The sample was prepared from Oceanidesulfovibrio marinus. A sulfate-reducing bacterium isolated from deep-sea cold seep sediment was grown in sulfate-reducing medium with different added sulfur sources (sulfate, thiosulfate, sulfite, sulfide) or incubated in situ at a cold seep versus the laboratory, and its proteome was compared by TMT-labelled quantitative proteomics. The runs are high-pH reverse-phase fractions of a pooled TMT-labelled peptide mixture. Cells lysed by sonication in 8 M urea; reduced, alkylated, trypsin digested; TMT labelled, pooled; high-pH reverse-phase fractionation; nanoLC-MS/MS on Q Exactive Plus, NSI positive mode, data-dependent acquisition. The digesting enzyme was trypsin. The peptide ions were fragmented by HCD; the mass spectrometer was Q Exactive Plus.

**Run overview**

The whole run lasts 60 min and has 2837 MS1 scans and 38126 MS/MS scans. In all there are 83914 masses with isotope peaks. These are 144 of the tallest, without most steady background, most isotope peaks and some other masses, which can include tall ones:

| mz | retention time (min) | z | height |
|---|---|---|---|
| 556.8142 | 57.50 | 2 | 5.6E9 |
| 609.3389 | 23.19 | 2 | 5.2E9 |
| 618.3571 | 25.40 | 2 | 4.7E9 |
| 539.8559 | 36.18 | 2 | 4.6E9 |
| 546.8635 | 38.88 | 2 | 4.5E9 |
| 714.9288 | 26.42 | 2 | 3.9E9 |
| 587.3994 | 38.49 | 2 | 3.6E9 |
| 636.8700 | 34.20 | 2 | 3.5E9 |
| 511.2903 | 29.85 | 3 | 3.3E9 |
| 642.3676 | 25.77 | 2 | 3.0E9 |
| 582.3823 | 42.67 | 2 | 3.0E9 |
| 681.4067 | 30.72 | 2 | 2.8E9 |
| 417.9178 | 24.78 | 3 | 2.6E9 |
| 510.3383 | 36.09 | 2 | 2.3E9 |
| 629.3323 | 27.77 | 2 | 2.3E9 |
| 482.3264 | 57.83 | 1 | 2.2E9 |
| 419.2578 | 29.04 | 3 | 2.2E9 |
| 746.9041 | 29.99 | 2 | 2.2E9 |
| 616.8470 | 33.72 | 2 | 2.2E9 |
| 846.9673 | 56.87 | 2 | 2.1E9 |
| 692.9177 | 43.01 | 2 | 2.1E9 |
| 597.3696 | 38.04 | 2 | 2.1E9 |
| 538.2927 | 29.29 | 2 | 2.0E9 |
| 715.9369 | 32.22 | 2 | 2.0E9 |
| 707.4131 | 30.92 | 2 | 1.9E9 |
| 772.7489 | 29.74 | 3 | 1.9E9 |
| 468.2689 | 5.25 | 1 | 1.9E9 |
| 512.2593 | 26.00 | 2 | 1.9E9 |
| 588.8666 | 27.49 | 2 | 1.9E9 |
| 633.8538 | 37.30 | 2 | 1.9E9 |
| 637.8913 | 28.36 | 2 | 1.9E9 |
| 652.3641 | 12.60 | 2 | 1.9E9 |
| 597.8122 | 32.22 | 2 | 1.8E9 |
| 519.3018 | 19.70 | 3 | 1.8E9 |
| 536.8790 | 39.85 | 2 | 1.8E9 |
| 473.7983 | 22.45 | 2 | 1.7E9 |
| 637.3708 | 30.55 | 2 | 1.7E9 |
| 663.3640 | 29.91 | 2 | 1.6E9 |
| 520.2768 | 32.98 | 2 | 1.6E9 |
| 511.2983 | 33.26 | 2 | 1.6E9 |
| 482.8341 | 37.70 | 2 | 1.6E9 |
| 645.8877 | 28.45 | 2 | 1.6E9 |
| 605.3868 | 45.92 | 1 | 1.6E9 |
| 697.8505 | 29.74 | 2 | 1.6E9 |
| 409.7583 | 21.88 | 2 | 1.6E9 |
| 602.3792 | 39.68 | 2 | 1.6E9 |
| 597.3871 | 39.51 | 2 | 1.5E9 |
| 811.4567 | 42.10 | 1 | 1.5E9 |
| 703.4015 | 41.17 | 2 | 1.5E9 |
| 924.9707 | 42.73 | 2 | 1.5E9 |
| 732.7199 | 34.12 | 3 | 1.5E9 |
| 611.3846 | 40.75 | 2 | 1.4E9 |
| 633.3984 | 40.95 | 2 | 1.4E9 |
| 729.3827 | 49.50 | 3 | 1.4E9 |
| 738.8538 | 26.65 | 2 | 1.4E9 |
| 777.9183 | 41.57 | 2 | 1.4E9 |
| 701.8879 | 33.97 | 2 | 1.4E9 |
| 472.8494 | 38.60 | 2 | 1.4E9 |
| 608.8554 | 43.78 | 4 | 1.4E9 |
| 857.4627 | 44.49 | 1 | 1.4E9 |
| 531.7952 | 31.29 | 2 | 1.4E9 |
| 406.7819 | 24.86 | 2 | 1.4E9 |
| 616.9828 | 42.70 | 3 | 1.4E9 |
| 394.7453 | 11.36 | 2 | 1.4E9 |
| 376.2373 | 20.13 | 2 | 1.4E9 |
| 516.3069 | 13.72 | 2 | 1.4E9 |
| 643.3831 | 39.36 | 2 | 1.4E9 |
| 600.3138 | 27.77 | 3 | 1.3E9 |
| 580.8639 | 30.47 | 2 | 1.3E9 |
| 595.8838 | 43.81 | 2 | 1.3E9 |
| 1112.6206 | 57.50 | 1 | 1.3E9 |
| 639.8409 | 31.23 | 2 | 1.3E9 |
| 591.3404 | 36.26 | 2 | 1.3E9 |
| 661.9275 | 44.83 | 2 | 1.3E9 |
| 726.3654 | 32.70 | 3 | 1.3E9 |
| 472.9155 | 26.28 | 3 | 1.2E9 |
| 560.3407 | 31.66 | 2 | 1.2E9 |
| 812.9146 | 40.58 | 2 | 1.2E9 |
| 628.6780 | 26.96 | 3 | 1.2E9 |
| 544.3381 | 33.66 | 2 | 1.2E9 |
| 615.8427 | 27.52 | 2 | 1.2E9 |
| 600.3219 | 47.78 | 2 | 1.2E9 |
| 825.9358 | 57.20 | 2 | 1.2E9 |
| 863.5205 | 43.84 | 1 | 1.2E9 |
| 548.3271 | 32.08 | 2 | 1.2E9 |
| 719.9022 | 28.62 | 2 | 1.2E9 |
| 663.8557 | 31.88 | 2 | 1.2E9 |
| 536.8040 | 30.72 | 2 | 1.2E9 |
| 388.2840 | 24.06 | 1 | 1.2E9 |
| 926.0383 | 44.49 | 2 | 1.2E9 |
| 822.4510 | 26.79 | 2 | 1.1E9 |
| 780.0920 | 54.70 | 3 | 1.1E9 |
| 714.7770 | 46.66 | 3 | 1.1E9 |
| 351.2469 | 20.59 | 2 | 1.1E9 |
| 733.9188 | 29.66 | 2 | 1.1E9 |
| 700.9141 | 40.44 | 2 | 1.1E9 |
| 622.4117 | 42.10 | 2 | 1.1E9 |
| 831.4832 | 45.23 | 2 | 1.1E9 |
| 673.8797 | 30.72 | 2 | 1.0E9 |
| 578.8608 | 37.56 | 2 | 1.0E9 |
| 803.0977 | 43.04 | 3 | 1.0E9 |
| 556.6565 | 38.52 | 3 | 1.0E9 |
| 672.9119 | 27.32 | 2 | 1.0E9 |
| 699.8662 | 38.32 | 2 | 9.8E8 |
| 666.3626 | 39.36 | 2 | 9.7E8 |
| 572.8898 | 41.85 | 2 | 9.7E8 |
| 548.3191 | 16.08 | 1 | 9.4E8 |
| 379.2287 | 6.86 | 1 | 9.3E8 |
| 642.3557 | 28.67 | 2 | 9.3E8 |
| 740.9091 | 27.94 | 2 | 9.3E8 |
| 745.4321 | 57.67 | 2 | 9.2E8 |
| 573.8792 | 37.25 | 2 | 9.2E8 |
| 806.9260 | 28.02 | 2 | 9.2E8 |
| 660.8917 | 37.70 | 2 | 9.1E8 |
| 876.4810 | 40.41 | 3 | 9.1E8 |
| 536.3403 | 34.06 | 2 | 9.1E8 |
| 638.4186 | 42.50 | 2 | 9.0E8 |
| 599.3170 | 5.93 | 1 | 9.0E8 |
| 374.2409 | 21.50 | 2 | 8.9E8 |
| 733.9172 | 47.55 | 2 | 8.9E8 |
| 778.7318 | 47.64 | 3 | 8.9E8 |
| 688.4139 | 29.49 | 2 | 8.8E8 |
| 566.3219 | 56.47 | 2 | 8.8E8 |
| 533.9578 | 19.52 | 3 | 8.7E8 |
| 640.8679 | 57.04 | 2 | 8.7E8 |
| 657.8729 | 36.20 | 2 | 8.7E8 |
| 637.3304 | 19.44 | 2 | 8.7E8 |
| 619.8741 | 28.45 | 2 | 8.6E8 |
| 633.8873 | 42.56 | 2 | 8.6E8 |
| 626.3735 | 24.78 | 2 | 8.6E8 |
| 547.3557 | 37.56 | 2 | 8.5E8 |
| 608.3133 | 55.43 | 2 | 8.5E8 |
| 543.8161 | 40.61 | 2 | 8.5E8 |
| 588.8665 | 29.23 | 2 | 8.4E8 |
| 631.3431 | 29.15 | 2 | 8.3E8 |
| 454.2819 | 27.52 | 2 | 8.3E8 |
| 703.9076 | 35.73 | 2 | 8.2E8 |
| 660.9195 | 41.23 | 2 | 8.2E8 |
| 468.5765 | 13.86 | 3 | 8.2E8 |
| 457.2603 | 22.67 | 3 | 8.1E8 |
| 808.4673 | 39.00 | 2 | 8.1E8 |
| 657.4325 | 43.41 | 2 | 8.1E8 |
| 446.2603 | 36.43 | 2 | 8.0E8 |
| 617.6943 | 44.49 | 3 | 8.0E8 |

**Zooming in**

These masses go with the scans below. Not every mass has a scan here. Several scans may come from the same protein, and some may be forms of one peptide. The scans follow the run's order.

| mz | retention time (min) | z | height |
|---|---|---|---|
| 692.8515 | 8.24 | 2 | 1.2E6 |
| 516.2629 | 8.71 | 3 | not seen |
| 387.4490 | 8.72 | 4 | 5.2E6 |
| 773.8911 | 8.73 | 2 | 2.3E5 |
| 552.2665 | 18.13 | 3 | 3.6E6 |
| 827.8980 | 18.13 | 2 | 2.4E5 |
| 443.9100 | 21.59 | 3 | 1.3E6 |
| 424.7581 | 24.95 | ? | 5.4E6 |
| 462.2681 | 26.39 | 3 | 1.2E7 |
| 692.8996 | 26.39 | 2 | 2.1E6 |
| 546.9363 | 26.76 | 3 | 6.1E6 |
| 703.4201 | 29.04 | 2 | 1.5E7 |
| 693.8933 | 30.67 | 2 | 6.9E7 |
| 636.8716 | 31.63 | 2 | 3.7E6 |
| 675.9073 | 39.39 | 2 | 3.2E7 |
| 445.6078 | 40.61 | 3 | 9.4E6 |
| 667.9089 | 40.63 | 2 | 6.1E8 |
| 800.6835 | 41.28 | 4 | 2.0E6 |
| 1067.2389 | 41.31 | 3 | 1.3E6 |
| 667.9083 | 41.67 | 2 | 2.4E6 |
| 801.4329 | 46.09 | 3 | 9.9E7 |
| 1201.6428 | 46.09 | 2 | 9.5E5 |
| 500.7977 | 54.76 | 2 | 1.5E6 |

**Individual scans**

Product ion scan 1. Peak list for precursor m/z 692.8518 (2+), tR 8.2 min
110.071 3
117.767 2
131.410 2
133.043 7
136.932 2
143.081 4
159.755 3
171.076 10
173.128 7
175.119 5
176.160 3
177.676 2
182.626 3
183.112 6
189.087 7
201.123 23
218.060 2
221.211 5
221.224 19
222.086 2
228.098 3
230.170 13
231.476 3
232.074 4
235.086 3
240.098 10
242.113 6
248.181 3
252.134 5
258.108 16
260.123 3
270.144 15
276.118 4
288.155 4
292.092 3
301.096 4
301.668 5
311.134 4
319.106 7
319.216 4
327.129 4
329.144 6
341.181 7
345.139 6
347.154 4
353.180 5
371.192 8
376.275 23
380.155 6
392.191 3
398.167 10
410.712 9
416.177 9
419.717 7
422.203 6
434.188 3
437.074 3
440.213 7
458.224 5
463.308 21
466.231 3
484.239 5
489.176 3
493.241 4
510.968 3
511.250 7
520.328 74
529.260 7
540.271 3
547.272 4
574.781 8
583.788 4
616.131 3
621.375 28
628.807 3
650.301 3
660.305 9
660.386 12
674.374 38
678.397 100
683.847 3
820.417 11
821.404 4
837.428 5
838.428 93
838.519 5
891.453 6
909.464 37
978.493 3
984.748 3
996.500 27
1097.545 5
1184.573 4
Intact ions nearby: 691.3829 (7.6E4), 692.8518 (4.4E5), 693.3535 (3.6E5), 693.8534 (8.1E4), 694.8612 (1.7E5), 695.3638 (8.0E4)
Peptide call: LSSTSAC(cam)GTGSK(tmt)
How sure: 0.99
Labelled peaks: {"678.397": "y5", "838.428": "y6", "520.328": "y3", "909.464": "y7", "621.375": "y4", "996.500": "y8", "201.123": "b2", "376.275": "y1", "463.308": "y2", "258.108": "internal SST-H2O", "270.144": "b3-H2O", "230.170": "intact tag", "660.386": "y5-H2O", "820.417": "y6-H2O", "171.076": "internal ST-H2O", "410.712": "y6-H2O++", "371.192": "b4-H2O", "133.043": "imm C(cam)", "189.087": "internal ST", "419.717": "y6++", "173.128": "a2", "529.260": "b6-H2O", "319.106": "internal SAC(cam)", "183.112": "b2-H2O", "242.113": "internal TSA-H2O", "891.453": "y7-H2O", "1097.545": "y9", "458.224": "b5-H2O", "288.155": "b3", "276.118": "internal SST", "821.404": "y6-NH3", "232.074": "internal AC(cam)", "547.272": "b6", "347.154": "internal STSA", "1184.573": "y10", "301.096": "internal SAC(cam)-H2O", "583.788": "y10-H2O++", "540.271": "y9-H2O++", "683.847": "p-H2O++", "978.493": "y8-H2O", "260.123": "internal TSA", "218.060": "internal C(cam)G"}

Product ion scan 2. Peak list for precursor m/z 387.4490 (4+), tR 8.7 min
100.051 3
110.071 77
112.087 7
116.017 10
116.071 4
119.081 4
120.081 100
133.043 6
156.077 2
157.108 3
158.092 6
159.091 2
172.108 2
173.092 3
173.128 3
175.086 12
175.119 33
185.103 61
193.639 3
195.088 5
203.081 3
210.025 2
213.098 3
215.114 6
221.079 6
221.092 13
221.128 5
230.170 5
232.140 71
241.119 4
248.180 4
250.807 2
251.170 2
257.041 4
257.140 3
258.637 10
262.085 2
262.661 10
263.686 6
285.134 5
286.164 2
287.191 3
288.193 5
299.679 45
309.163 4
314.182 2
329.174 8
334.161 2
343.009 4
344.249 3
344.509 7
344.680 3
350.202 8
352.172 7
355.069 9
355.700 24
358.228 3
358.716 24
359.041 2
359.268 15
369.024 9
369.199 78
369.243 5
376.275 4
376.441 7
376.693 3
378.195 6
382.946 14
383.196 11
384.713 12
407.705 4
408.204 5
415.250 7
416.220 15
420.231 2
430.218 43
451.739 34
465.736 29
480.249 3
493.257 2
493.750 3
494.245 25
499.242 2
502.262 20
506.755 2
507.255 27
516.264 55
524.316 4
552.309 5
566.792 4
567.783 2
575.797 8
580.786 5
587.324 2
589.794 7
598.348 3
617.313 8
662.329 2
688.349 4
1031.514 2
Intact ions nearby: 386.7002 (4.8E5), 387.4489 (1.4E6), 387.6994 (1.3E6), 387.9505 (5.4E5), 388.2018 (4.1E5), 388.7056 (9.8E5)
Peptide call: (tmt)-RPDTC(cam)ATFHGR
How sure: 0.99
Labelled peaks: {"120.081": "imm F", "369.199": "y3", "110.071": "imm H", "232.140": "y2", "185.103": "y3++", "516.264": "y4", "299.679": "b3++", "430.218": "b5++", "175.119": "y1", "465.736": "b6++", "507.255": "b7-H2O++", "382.946": "p-H2O++++", "383.196": "p-NH3++++", "258.637": "y4++", "350.202": "b4++", "617.313": "y5", "352.172": "y3-NH3", "589.794": "b8++", "112.087": "imm R-NH3", "215.114": "y2-NH3", "158.092": "y1-NH3", "133.043": "imm C(cam)", "195.088": "internal HG", "285.134": "internal FH", "230.170": "intact tag", "580.786": "b8-H2O++", "309.163": "y5++", "688.349": "y6", "193.639": "b1++", "257.140": "internal FH-CO", "598.348": "b3", "173.092": "internal AT", "344.680": "y6++", "157.108": "y1-H2O", "499.242": "y4-NH3", "1031.514": "b7", "262.085": "internal TC(cam)"}

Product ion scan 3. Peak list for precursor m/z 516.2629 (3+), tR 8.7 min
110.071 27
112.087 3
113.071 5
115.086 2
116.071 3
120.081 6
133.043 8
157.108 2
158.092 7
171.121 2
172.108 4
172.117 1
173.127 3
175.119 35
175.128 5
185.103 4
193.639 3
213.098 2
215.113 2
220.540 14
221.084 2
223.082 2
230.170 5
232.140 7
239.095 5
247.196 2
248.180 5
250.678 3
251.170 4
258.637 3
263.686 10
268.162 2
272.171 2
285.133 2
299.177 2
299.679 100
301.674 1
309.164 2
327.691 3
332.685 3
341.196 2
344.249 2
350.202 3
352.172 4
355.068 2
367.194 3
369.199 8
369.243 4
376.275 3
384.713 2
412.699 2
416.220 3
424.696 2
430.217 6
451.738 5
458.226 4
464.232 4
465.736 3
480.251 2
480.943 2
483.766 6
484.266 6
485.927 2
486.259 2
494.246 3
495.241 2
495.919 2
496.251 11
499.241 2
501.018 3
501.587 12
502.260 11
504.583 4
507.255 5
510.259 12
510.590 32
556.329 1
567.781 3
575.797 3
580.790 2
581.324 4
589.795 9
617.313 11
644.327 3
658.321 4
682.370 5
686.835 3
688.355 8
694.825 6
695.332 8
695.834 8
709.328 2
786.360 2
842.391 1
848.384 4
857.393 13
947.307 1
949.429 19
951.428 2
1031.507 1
Same neutral mass as scan 2, at another charge and at about the same time. The peaks in common include scan 2's y1, y2, y3, y3++, y4++, y5, y5++ and y6.
Peptide call: (tmt)-RPDTC(cam)ATFHGR
How sure: 0.99
Labelled peaks: {"299.679": "b3++", "175.119": "y1", "510.590": "p-NH3+++", "110.071": "imm H", "949.429": "y8", "510.259": "p-H2O+++", "617.313": "y5", "589.795": "b8++", "688.355": "y6", "133.043": "imm C(cam)", "369.199": "y3", "232.140": "y2", "158.092": "y1-NH3", "120.081": "imm F", "430.217": "b5++", "507.255": "b7-H2O++", "230.170": "intact tag", "682.370": "b4-NH3", "581.324": "b3-NH3", "848.384": "y7", "658.321": "b9++", "352.172": "y3-NH3", "185.103": "y3++", "112.087": "imm R-NH3", "686.835": "b10++", "350.202": "b4++", "465.736": "b6++", "193.639": "b1++", "258.637": "y4++", "157.108": "y1-H2O", "215.113": "y2-NH3", "309.164": "y5++", "341.196": "b4-H2O++", "499.241": "y4-NH3", "285.133": "internal FH", "580.790": "b8-H2O++", "424.696": "y7++", "1031.507": "b7"}

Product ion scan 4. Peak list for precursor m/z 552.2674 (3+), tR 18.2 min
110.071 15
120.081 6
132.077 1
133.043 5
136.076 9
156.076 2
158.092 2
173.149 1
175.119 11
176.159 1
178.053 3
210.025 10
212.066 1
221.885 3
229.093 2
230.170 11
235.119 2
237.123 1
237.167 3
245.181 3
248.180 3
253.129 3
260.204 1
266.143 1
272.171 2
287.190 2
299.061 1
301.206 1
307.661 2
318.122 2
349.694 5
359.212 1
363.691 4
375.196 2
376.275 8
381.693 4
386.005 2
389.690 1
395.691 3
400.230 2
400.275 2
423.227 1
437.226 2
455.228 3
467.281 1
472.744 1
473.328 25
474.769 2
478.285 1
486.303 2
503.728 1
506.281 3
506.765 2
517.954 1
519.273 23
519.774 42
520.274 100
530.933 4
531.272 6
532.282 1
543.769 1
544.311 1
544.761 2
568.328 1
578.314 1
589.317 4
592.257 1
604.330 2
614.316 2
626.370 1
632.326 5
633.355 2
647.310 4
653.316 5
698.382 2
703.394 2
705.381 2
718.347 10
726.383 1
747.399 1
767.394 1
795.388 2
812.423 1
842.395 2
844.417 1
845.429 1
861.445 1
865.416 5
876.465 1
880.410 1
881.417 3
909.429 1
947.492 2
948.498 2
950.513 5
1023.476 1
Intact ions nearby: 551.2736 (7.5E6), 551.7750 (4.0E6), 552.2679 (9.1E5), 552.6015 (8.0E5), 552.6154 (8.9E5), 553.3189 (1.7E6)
Peptide call: (tmt)-EFM(ox)HFASEQQR
How sure: 0.90
Labelled peaks: {"110.071": "imm H", "175.119": "y1", "230.170": "intact tag", "718.347": "y6", "120.081": "imm F", "531.272": "p-CH4SO+++ M+1", "865.416": "y7", "653.316": "b3", "647.310": "y5", "530.933": "p-CH4SO+++", "589.317": "b3-CH4SO", "395.691": "b4++", "506.281": "b2", "158.092": "y1-NH3", "359.212": "b1", "478.285": "a2"}
Likely co-fragmented peptide: (tmt)-GPM(ox)TYNNC(cam)PK(tmt)/3 at m/z 552.61, with y1 376.275, y2 473.328, b4 632.326, y3 633.355, y4 747.399, b5 795.388, y5 861.445, b6 909.429, b7 1023.476

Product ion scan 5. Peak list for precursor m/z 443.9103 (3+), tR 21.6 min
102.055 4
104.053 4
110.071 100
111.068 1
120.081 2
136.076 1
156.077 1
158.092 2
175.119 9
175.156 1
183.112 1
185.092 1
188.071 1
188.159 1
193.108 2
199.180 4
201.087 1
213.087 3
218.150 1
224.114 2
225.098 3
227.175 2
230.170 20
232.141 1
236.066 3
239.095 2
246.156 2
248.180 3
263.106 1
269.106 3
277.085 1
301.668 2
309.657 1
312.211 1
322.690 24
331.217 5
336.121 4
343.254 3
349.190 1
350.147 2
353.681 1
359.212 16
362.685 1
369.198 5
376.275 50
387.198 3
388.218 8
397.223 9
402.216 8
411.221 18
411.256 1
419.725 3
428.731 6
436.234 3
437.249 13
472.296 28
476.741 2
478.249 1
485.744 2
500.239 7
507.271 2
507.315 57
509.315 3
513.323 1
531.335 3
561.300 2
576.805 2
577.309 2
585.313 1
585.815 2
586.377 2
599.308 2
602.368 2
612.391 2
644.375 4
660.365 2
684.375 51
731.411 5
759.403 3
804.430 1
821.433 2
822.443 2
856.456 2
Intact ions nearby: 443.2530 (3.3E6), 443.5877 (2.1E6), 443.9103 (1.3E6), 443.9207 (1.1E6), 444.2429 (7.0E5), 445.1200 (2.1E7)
Peptide call: (tmt)-LTSAEVMGHR
How sure: 0.99
Labelled peaks: {"110.071": "imm H", "230.170": "intact tag", "175.119": "y1", "500.239": "y4", "731.411": "b5", "369.198": "y3", "104.053": "imm M", "102.055": "imm E", "343.254": "b1", "531.335": "b3", "602.368": "b4", "599.308": "y5", "158.092": "y1-NH3", "513.323": "b3-H2O"}
Likely co-fragmented peptide: (tmt)-EIPDHMK(tmt)/3 at m/z 443.25, with y1 376.275, b2 472.296, y2 507.315, y3 644.375, b4 684.375, y4 759.403, b5 821.433, y5 856.456

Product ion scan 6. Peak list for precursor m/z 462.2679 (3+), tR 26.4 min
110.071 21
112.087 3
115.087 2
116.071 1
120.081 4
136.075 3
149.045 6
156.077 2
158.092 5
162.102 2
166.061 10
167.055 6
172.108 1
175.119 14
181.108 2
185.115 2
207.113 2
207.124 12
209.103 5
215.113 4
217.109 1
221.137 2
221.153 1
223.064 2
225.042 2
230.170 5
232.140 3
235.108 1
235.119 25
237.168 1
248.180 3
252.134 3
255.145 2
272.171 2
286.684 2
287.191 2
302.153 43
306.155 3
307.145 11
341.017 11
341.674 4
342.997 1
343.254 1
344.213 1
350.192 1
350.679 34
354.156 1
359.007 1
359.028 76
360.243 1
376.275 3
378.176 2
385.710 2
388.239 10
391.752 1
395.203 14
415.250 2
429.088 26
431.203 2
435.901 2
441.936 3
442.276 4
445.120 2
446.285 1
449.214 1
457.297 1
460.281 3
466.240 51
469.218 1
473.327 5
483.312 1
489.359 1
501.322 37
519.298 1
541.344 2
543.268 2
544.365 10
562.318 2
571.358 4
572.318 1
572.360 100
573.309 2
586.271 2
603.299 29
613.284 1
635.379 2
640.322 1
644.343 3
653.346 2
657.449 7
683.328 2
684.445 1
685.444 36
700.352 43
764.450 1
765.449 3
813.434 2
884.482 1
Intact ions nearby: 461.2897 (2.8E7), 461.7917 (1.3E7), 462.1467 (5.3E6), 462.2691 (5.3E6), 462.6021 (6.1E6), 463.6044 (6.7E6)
Peptide call: (tmt)-GTLALPHAYGR
How sure: 0.55
Other possibilities: (tmt)-GTIALPHAYGR [0.45]
The sequence fits with Ile and with Leu.
Labelled peaks (top candidate): {"572.360": "b4", "466.240": "y4", "302.153": "y5++", "700.352": "y6", "501.322": "b3", "685.444": "b5", "350.679": "y6++", "603.299": "y5", "235.119": "internal PH", "110.071": "imm H", "395.203": "y3", "175.119": "y1", "207.124": "internal PH-CO", "388.239": "b2", "544.365": "a4", "657.449": "a5", "209.103": "internal HA", "230.170": "intact tag", "473.327": "a3", "158.092": "y1-NH3", "215.113": "y2-NH3", "306.155": "internal PHA", "232.140": "y2", "136.075": "imm Y", "460.281": "b7++", "112.087": "imm R-NH3", "683.328": "y6-NH3", "207.113": "internal AY-CO", "813.434": "y7", "378.176": "y3-NH3", "287.191": "b1", "586.271": "y5-NH3", "181.108": "internal HA-CO", "449.214": "y4-NH3", "360.243": "a2", "235.108": "internal AY", "483.312": "b3-H2O", "469.218": "internal PHAY"}

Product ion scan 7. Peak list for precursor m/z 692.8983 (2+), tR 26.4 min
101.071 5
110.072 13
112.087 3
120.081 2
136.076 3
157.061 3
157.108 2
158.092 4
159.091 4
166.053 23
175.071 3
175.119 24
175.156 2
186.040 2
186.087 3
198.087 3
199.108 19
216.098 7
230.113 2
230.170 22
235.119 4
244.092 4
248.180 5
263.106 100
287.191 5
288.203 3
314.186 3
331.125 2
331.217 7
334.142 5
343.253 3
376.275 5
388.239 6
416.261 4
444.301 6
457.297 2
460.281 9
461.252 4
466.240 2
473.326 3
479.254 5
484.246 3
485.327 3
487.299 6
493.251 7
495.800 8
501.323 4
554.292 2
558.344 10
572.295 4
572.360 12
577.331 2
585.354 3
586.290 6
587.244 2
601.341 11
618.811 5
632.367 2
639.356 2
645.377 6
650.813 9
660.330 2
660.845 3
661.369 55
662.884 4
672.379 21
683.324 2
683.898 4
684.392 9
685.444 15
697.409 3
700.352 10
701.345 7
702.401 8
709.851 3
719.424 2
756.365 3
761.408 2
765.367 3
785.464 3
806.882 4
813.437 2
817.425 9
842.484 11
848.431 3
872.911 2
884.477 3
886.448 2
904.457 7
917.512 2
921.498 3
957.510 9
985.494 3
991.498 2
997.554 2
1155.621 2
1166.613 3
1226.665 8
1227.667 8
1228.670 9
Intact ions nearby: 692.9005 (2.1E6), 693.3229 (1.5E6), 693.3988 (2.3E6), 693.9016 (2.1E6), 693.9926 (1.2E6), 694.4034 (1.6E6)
Peptide call: (tmt)-GTLALPHAYGR
How sure: 0.55
Other possibilities: (tmt)-GTIALPHAYGR [0.45]
The sequence fits with Ile and with Leu.
Labelled peaks (top candidate): {"175.119": "y1", "230.170": "intact tag", "685.444": "b5", "110.072": "imm H", "572.360": "b4", "700.352": "y6", "460.281": "b7++", "684.392": "p-NH3++", "495.800": "b8++", "388.239": "b2", "287.191": "b1", "501.323": "b3", "683.898": "p-H2O++", "158.092": "y1-NH3", "884.477": "y8", "112.087": "imm R-NH3", "136.076": "imm Y", "473.326": "a3", "683.324": "y6-NH3", "157.108": "y1-H2O", "466.240": "y4", "813.437": "y7", "997.554": "y9", "577.331": "b9++"}

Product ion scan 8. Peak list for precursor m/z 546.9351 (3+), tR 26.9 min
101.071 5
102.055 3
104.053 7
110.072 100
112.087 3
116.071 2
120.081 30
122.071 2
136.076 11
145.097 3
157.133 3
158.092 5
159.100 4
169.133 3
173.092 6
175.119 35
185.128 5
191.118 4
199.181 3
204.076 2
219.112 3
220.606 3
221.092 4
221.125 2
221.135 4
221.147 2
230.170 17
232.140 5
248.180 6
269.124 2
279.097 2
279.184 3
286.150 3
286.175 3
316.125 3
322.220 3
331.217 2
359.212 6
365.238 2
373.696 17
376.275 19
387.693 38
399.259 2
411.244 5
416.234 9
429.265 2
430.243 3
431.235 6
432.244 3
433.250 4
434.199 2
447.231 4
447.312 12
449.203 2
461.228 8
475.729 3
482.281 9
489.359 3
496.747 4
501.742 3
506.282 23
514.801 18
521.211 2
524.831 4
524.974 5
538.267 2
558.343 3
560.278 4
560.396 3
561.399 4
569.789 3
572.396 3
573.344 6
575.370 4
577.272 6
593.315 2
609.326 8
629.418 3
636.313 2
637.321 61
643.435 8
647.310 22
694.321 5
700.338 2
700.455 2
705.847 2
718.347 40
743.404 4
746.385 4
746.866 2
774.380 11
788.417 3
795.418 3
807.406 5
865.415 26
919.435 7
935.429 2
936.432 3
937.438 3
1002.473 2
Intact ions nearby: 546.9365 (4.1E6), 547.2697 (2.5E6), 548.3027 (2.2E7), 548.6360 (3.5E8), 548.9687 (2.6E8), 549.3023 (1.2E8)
Compared with scan 4, the neutral mass is about 16.00 Da lighter. The peaks in common include that scan's b1, b2, y1, y5, y6 and y7. Moved by the same mass, divided by the ion's charge: that scan's b3 to 637.321, b4++ to 387.693.
Peptide call: (tmt)-EFMHFASEQQR
How sure: 0.99
Labelled peaks: {"110.072": "imm H", "637.321": "b3", "718.347": "y6", "387.693": "b4++", "175.119": "y1", "120.081": "imm F", "865.415": "y7", "506.282": "b2", "647.310": "y5", "230.170": "intact tag", "774.380": "b4", "461.228": "b5++", "609.326": "a3", "104.053": "imm M", "359.212": "b1", "431.235": "y3", "158.092": "y1-NH3", "101.071": "imm Q", "496.747": "b6++", "746.385": "a4", "191.118": "internal FA-CO", "560.278": "y4", "102.055": "imm E", "112.087": "imm R-NH3", "219.112": "internal FA", "501.742": "y8++", "286.150": "y2-NH3", "700.338": "y6-H2O", "331.217": "a1", "1002.473": "y8"}

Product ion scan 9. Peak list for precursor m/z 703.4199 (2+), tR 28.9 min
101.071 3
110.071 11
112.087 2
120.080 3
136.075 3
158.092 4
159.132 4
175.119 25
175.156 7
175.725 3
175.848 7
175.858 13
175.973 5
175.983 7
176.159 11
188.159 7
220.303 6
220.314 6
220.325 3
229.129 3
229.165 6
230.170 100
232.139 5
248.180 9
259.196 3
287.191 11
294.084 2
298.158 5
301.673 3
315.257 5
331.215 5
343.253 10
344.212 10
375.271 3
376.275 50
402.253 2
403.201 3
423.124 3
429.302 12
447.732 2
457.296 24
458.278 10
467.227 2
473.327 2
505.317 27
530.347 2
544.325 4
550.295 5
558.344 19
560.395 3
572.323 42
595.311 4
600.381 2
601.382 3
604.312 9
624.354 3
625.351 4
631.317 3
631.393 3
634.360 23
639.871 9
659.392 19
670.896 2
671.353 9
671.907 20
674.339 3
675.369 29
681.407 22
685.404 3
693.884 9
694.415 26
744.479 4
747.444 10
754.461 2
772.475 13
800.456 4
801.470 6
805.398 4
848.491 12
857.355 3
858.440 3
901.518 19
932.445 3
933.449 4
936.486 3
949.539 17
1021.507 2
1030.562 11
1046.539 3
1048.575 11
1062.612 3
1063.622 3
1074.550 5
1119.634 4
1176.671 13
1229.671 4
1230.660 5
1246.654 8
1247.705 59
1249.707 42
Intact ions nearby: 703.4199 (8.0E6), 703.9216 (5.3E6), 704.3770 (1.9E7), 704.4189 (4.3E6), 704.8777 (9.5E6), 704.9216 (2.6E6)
Peptide call: (tmt)-GGLTTIEEK(tmt)
How sure: 0.99
Labelled peaks: {"230.170": "intact tag", "376.275": "y1", "505.317": "y2", "694.415": "p-H2O++", "457.296": "b3", "634.360": "y3", "901.518": "b7", "659.392": "b5", "558.344": "b4", "949.539": "y6", "772.475": "b6", "429.302": "a3", "848.491": "y5", "1030.562": "b8", "287.191": "b1", "747.444": "y4", "344.212": "b2", "1119.634": "y8", "744.479": "a6", "259.196": "a1", "631.393": "a5", "530.347": "a4", "754.461": "b6-H2O"}

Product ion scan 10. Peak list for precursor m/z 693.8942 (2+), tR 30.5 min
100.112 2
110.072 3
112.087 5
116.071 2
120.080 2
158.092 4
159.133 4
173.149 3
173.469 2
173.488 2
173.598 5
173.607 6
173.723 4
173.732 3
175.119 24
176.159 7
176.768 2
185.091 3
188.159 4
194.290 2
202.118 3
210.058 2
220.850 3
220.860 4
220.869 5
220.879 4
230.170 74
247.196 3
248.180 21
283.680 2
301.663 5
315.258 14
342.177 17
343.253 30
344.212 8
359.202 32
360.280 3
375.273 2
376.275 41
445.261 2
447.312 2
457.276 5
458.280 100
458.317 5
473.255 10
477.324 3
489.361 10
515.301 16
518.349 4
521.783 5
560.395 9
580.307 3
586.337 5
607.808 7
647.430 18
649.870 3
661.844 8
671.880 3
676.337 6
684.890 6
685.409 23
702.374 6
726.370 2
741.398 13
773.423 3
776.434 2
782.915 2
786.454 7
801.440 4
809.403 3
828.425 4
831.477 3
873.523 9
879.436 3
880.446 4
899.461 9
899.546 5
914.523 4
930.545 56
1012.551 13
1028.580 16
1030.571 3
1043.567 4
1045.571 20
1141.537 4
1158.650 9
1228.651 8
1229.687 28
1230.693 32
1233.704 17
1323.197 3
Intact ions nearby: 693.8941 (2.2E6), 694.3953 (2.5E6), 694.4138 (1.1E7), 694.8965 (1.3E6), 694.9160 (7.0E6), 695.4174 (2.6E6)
Peptide call: (tmt)-NELVTLEPSR
How sure: 0.99
Labelled peaks: {"230.170": "intact tag", "359.202": "y3", "175.119": "y1", "685.409": "b4", "342.177": "y3-NH3", "1028.580": "b7", "473.255": "b2", "344.212": "b1", "786.454": "b5", "684.890": "p-H2O++", "702.374": "y6", "586.337": "b3", "899.546": "b6", "112.087": "imm R-NH3", "914.523": "y8", "158.092": "y1-NH3", "1043.567": "y9", "801.440": "y7", "445.261": "a2"}
Likely co-fragmented peptide: (tmt)-LDGPESAIK(tmt)/2 at m/z 694.41, with y1 376.275, b2 458.280, y2 489.361, b3 515.301, y3 560.395, y4 647.430, b5 741.398, b6 828.425, y6 873.523, b7 899.461, y7 930.545, b8 1012.551, y8 1045.571

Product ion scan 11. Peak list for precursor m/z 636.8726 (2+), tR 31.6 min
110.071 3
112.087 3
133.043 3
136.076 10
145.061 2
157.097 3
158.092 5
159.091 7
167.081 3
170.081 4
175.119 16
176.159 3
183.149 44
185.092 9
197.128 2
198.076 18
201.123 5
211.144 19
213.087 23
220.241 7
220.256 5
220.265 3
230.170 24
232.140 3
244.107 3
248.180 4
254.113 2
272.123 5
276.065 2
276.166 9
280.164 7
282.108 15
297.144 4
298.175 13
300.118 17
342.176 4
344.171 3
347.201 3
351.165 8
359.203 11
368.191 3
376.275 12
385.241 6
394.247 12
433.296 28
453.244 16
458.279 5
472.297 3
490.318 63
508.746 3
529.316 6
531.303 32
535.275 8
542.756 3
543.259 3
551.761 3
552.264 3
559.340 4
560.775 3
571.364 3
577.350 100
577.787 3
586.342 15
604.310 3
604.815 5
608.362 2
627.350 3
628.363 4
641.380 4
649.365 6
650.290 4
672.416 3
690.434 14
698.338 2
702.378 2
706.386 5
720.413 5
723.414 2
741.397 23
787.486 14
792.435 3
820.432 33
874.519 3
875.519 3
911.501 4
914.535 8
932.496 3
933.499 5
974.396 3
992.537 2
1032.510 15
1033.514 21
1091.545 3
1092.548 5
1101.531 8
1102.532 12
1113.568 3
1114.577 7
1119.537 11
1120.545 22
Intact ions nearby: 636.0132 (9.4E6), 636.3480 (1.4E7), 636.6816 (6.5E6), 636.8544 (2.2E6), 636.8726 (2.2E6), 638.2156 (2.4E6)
Peptide call: (tmt)-ELVTLEPSR
How sure: 0.30
Labelled peaks: {"230.170": "intact tag", "175.119": "y1", "359.203": "y3", "914.535": "b6", "158.092": "y1-NH3", "628.363": "p-NH3++", "342.176": "y3-NH3", "672.416": "b4", "571.364": "b3", "112.087": "imm R-NH3", "472.297": "b2", "702.378": "y6"}

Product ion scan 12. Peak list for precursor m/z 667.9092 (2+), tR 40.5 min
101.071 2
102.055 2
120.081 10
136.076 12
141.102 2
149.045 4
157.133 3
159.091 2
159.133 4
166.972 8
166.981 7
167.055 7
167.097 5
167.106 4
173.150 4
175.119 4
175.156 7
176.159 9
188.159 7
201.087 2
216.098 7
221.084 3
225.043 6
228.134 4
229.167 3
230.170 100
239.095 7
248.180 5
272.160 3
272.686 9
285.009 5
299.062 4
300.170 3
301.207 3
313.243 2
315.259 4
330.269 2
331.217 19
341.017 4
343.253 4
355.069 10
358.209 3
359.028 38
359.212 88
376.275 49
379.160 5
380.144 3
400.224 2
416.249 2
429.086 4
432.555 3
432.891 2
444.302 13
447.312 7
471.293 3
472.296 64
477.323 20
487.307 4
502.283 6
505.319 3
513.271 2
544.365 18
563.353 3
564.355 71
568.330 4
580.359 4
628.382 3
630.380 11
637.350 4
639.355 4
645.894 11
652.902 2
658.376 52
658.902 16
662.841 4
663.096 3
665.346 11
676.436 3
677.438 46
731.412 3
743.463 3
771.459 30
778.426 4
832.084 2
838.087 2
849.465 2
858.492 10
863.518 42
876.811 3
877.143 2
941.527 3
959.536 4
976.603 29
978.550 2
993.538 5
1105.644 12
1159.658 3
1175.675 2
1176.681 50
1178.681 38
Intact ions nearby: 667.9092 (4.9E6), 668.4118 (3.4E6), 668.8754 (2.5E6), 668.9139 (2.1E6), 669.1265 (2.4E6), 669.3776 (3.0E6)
Peptide call: (tmt)-ELWISTK(tmt)
How sure: 0.99
Labelled peaks: {"230.170": "intact tag", "359.212": "b1", "564.355": "y3", "472.296": "b2", "658.376": "b3", "376.275": "y1", "677.438": "y4", "863.518": "y5", "771.459": "b4", "976.603": "y6", "477.323": "y2", "331.217": "a1", "658.902": "p-H2O++", "444.302": "a2", "630.380": "a3", "858.492": "b5", "959.536": "b6", "941.527": "b6-H2O", "300.170": "internal LW", "743.463": "a4", "102.055": "imm E", "159.091": "imm W"}

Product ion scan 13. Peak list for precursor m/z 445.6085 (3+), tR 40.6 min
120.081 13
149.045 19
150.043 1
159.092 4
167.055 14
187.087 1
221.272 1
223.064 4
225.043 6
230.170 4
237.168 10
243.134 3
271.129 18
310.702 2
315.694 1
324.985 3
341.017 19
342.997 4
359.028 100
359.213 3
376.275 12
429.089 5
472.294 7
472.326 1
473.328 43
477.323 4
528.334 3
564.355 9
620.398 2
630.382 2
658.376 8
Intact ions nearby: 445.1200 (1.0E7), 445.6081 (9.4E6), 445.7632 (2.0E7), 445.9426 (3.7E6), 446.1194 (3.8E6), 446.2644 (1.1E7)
Same neutral mass as scan 12, at another charge and at about the same time. Shared peaks include scan 12's b1, b2, b3, y1, y2 and y3.
Peptide call: (tmt)-ELWISTK(tmt)
How sure: 0.90
Labelled peaks: {"376.275": "y1", "564.355": "y3", "658.376": "b3", "472.294": "b2", "230.170": "intact tag", "159.092": "imm W", "477.323": "y2", "359.213": "b1", "630.382": "a3"}

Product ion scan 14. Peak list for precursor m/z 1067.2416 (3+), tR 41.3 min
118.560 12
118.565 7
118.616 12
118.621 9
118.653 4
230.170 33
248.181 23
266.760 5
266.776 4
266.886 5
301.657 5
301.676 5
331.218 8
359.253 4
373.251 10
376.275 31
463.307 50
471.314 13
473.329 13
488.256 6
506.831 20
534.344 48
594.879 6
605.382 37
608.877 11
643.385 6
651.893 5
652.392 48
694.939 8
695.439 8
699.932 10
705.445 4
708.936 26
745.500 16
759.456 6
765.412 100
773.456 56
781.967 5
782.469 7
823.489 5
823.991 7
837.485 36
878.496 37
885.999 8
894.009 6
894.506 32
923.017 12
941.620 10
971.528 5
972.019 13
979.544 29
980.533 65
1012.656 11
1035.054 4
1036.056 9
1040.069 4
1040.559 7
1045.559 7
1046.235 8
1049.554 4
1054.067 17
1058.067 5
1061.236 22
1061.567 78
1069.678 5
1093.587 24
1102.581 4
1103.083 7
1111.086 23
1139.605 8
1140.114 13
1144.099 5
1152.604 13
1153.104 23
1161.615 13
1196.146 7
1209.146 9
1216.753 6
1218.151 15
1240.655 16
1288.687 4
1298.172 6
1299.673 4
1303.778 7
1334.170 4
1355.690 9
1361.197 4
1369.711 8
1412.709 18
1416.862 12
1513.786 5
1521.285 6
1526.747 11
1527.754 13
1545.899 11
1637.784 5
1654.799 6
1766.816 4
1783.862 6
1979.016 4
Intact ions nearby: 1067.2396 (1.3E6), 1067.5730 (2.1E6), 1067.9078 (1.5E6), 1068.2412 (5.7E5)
Peptide call: (tmt)-TGK(tmt)PVAGFSIEQNGDFNTIC(cam)AASK(tmt)
How sure: 0.99
Labelled peaks: {"765.412": "y5", "1061.567": "p-NH3+++", "980.533": "b15++", "773.456": "b11++", "463.307": "y2", "652.392": "b9++", "534.344": "y3", "605.382": "y4", "878.496": "y6", "837.485": "b12++", "230.170": "intact tag", "894.506": "b13++", "376.275": "y1", "979.544": "y7", "708.936": "b10++", "1093.587": "y8", "1111.086": "b17++", "1153.104": "b18-NH3++", "1061.236": "p-H2O+++", "506.831": "b6++", "1412.709": "y11", "1054.067": "b16++", "745.500": "b3", "1240.655": "y9", "1218.151": "b19++", "471.314": "b5++", "1527.754": "y12 M+1", "1152.604": "b18-H2O++", "972.019": "b15-NH3++", "1161.615": "b18++", "923.017": "b14++", "1416.862": "b10", "608.877": "b8++", "1545.899": "b11", "1012.656": "b6", "1526.747": "y12", "373.251": "b3++", "941.620": "b5", "699.932": "b10-H2O++", "1355.690": "y10", "1209.146": "b19-H2O++", "885.999": "b13-NH3++", "331.218": "b1", "1045.559": "b16-NH3++", "1303.778": "b9", "1103.083": "b17-NH3++ M+1", "1654.799": "y13", "1298.172": "b20++", "643.385": "b9-H2O++", "1216.753": "b8", "1783.862": "y14", "971.528": "b15-H2O++", "1637.784": "y13-NH3", "1069.678": "b7", "1102.581": "b17-NH3++", "1766.816": "y14-NH3", "359.253": "y1-NH3"}

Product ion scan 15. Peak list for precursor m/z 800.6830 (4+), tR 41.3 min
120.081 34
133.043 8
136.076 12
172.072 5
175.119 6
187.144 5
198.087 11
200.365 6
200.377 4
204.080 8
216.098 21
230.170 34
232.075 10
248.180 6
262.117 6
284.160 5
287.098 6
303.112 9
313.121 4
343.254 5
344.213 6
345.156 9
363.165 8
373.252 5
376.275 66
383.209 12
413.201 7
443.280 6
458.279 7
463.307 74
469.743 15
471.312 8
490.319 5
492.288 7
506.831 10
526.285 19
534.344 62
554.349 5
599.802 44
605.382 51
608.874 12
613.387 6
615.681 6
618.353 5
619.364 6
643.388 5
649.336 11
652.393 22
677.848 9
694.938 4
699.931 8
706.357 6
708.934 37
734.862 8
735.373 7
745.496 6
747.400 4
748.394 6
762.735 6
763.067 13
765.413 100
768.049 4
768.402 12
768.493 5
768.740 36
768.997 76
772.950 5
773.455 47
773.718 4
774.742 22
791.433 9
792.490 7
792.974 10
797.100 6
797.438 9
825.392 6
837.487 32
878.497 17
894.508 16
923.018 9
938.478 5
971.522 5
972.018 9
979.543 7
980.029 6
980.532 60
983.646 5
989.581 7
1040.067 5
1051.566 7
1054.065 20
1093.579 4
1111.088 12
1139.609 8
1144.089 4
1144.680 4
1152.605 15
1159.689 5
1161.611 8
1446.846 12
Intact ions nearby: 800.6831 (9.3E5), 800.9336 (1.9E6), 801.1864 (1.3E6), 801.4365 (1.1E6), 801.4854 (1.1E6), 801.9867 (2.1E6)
The same neutral mass as scan 14, in a different charge state and at about the same time. Recurring here: scan 14's y1, y2, y3, y4, y5, y6, y7 and y8.
Peptide call: (tmt)-TGK(tmt)PVAGFSIEQNGDFNTIC(cam)AASK(tmt)
How sure: 0.99
Labelled peaks: {"765.413": "y5", "463.307": "y2", "376.275": "y1", "534.344": "y3", "980.532": "b15++", "605.382": "y4", "773.455": "b11++", "708.934": "b10++", "120.081": "imm F", "230.170": "intact tag", "837.487": "b12++", "652.393": "b9++", "216.098": "internal NT", "1054.065": "b16++", "878.497": "y6", "894.508": "b13++", "1152.605": "b18-H2O++", "1111.088": "b17++", "608.874": "b8++", "383.209": "y5++", "198.087": "internal NT-H2O", "506.831": "b6++", "232.075": "internal C(cam)A", "303.112": "internal C(cam)AA", "345.156": "internal FNT-H2O", "972.018": "b15-NH3++", "923.018": "b14++", "1161.611": "b18++", "699.931": "b10-H2O++", "133.043": "imm C(cam)", "471.312": "b5++", "363.165": "internal FNT", "204.080": "internal C(cam)A-CO", "979.543": "y7", "262.117": "internal FN", "287.098": "internal NGD", "745.496": "b3", "373.252": "b3++", "172.072": "internal NG", "643.388": "b9-H2O++", "971.522": "b15-H2O++", "747.400": "y5-H2O", "1093.579": "y8"}

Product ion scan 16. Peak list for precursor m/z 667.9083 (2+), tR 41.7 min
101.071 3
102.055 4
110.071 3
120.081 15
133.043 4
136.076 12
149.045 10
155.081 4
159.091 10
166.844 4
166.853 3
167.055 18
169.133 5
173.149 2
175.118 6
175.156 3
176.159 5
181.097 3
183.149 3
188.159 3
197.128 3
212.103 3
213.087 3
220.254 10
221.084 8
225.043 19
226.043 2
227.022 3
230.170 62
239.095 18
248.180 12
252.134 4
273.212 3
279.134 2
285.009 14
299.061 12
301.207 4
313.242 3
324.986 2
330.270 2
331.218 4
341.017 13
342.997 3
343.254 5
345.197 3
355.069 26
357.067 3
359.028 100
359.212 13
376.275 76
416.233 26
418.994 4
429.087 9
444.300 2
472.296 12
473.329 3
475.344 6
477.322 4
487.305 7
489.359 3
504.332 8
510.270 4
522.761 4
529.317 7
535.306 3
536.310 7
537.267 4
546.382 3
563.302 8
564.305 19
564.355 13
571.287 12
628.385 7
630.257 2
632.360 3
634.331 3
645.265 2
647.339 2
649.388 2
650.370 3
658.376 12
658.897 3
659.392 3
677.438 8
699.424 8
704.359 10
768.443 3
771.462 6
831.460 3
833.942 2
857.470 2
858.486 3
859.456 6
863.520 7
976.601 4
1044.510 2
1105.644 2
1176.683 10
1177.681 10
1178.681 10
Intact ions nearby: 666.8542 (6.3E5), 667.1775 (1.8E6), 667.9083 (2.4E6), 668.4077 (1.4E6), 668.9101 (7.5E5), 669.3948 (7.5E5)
Same neutral mass as scan 13, at another charge. Recurring here: scan 13's b1, b2, b3, y1, y2 and y3.
Peptide call: (tmt)-ELWISTK(tmt)
How sure: 0.99
Labelled peaks: {"376.275": "y1", "230.170": "intact tag", "564.355": "y3", "359.212": "b1", "472.296": "b2", "658.376": "b3", "159.091": "imm W", "677.438": "y4", "863.520": "y5", "771.462": "b4", "976.601": "y6", "331.218": "a1", "477.322": "y2", "102.055": "imm E", "659.392": "p-NH3++", "658.897": "p-H2O++", "858.486": "b5", "444.300": "a2"}

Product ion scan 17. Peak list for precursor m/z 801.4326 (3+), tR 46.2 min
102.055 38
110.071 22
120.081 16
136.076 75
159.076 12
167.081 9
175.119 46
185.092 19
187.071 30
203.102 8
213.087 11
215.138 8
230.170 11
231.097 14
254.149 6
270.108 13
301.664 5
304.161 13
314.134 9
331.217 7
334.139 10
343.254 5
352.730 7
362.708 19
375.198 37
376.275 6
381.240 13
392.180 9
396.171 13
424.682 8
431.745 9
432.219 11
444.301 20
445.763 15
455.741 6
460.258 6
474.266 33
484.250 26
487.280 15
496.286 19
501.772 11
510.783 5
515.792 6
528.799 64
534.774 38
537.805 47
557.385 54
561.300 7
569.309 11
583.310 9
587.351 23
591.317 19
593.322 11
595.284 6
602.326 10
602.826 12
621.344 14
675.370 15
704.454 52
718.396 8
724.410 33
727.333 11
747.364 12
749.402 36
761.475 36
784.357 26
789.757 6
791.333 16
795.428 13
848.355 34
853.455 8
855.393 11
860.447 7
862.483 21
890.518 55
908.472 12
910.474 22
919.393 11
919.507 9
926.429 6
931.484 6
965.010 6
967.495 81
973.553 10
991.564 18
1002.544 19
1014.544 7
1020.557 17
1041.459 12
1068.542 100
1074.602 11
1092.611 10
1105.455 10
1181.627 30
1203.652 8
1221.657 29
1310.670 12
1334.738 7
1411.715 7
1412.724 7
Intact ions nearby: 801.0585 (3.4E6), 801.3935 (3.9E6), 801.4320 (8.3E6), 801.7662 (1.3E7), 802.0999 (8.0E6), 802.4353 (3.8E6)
Peptide call: (tmt)-TLLFGETTELTGGEHLVAER
How sure: 0.99
Labelled peaks: {"1068.542": "y10", "967.495": "y9", "890.518": "b6", "557.385": "b3", "704.454": "b4", "175.119": "y1", "534.774": "y10++", "102.055": "imm E", "375.198": "y3", "761.475": "b5", "724.410": "y6", "474.266": "y4", "187.071": "internal GE", "1181.627": "y11", "1221.657": "b9", "484.250": "y9++", "587.351": "y5", "910.474": "y8", "110.071": "imm H", "444.301": "b2", "362.708": "y6++", "185.092": "internal TT-H2O", "591.317": "y11++", "991.564": "b7", "120.081": "imm F", "231.097": "internal ET", "795.428": "p-H2O+++", "304.161": "y2", "908.472": "b15++", "1310.670": "y12", "159.076": "internal TG", "1074.602": "b8-H2O", "213.087": "internal ET-H2O", "230.170": "intact tag", "334.139": "internal FGE", "973.553": "b7-H2O", "1092.611": "b8", "215.138": "internal LT", "853.455": "y7", "1203.652": "b9-H2O", "203.102": "internal TT", "1412.724": "y13 M+1", "1411.715": "y13", "331.217": "b1", "1014.544": "b17++", "1334.738": "b10", "455.741": "y8++", "965.010": "b16++"}

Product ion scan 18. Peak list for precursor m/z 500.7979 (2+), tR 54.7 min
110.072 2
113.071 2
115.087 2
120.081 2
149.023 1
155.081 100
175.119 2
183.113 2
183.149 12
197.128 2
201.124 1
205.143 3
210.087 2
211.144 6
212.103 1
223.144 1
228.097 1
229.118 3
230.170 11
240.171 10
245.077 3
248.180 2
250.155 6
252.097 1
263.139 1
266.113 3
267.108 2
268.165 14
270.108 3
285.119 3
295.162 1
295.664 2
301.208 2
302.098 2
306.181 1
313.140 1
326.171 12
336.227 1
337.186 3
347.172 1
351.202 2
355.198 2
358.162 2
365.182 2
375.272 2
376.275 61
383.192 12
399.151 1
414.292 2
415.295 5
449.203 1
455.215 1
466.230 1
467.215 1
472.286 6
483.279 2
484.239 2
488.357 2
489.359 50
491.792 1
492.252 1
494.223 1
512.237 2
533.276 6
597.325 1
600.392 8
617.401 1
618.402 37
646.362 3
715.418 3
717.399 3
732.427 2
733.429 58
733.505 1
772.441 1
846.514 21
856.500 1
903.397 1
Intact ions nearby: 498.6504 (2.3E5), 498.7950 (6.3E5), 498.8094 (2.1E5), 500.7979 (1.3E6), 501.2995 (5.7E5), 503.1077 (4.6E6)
Peptide call: (ac)-DSIPGLK(tmt)
How sure: 0.95
Labelled peaks: {"376.275": "y1", "489.359": "y2", "268.165": "internal IPG", "230.170": "intact tag", "245.077": "b2", "512.237": "b5", "358.162": "b3", "355.198": "internal SIPG", "484.239": "a5", "455.215": "b4", "494.223": "b5-H2O", "491.792": "p-H2O++"}

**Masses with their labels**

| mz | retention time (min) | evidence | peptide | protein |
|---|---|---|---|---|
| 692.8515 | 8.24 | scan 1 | LSSTSAC(cam)GTGSK(tmt) | SAM-dependent chlorinase/fluorinase (A0ABX6NKE0) |
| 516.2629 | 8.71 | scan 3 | (tmt)-RPDTC(cam)ATFHGR | SAM-dependent chlorinase/fluorinase (A0ABX6NKE0) |
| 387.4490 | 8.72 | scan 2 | (tmt)-RPDTC(cam)ATFHGR | SAM-dependent chlorinase/fluorinase (A0ABX6NKE0) |
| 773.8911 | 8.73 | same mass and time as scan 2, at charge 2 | (tmt)-RPDTC(cam)ATFHGR | SAM-dependent chlorinase/fluorinase (A0ABX6NKE0) |
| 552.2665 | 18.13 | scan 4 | (tmt)-EFM(ox)HFASEQQR | D-galactarate dehydratase (A0A6P1ZDD1) |
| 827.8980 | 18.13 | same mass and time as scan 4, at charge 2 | (tmt)-EFM(ox)HFASEQQR | D-galactarate dehydratase (A0A6P1ZDD1) |
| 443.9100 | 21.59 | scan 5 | (tmt)-LTSAEVMGHR | D-galactarate dehydratase (A0A6P1ZDD1) |
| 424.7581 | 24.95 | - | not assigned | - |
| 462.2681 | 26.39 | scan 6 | (tmt)-GTLALPHAYGR (I or L uncertain) | D-galactarate dehydratase (A0A6P1ZDD1) |
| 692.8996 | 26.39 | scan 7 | (tmt)-GTLALPHAYGR (I or L uncertain) | D-galactarate dehydratase (A0A6P1ZDD1) |
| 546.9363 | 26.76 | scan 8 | (tmt)-EFMHFASEQQR | D-galactarate dehydratase (A0A6P1ZDD1) |
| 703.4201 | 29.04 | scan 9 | (tmt)-GGLTTIEEK(tmt) | D-galactarate dehydratase (A0A6P1ZDD1) |
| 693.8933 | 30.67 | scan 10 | (tmt)-NELVTLEPSR | SAM-dependent chlorinase/fluorinase (A0ABX6NKE0) |
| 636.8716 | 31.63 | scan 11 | (tmt)-ELVTLEPSR (only a guess) | SAM-dependent chlorinase/fluorinase (A0ABX6NKE0), if the peptide is right |
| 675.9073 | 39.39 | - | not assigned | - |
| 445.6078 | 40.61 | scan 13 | (tmt)-ELWISTK(tmt) | D-galactarate dehydratase (A0A6P1ZDD1) |
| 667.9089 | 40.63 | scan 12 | (tmt)-ELWISTK(tmt) | D-galactarate dehydratase (A0A6P1ZDD1) |
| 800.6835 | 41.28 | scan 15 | (tmt)-TGK(tmt)PVAGFSIEQNGDFNTIC(cam)AASK(tmt) | D-galactarate dehydratase (A0A6P1ZDD1) |
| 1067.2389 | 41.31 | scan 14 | (tmt)-TGK(tmt)PVAGFSIEQNGDFNTIC(cam)AASK(tmt) | D-galactarate dehydratase (A0A6P1ZDD1) |
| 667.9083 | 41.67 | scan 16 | (tmt)-ELWISTK(tmt) | D-galactarate dehydratase (A0A6P1ZDD1) |
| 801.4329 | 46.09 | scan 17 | (tmt)-TLLFGETTELTGGEHLVAER | D-galactarate dehydratase (A0A6P1ZDD1) |
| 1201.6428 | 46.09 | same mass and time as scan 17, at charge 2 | (tmt)-TLLFGETTELTGGEHLVAER | D-galactarate dehydratase (A0A6P1ZDD1) |
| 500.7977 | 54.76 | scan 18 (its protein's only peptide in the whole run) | (ac)-DSIPGLK(tmt) | ABC transporter permease (A0A6P1ZAT9) (rests on one peptide) |

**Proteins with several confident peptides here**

- Scans 1, 2, 3 and 10: 3 peptides of SAM-dependent chlorinase/fluorinase (E8L03_14640, A0ABX6NKE0). These scans cover residues 119-129, 155-164 and 275-286 of its 286 residues. Scan 11 may belong here too.
- Scans 4, 5, 6, 7, 8, 9, 12, 13, 14, 15, 16 and 17: 7 peptides of D-galactarate dehydratase (DQK91_14340, A0A6P1ZDD1). These scans cover residues 43-53, 99-122, 126-136, 143-149, 178-197, 238-246 and 366-375 of its 386 residues.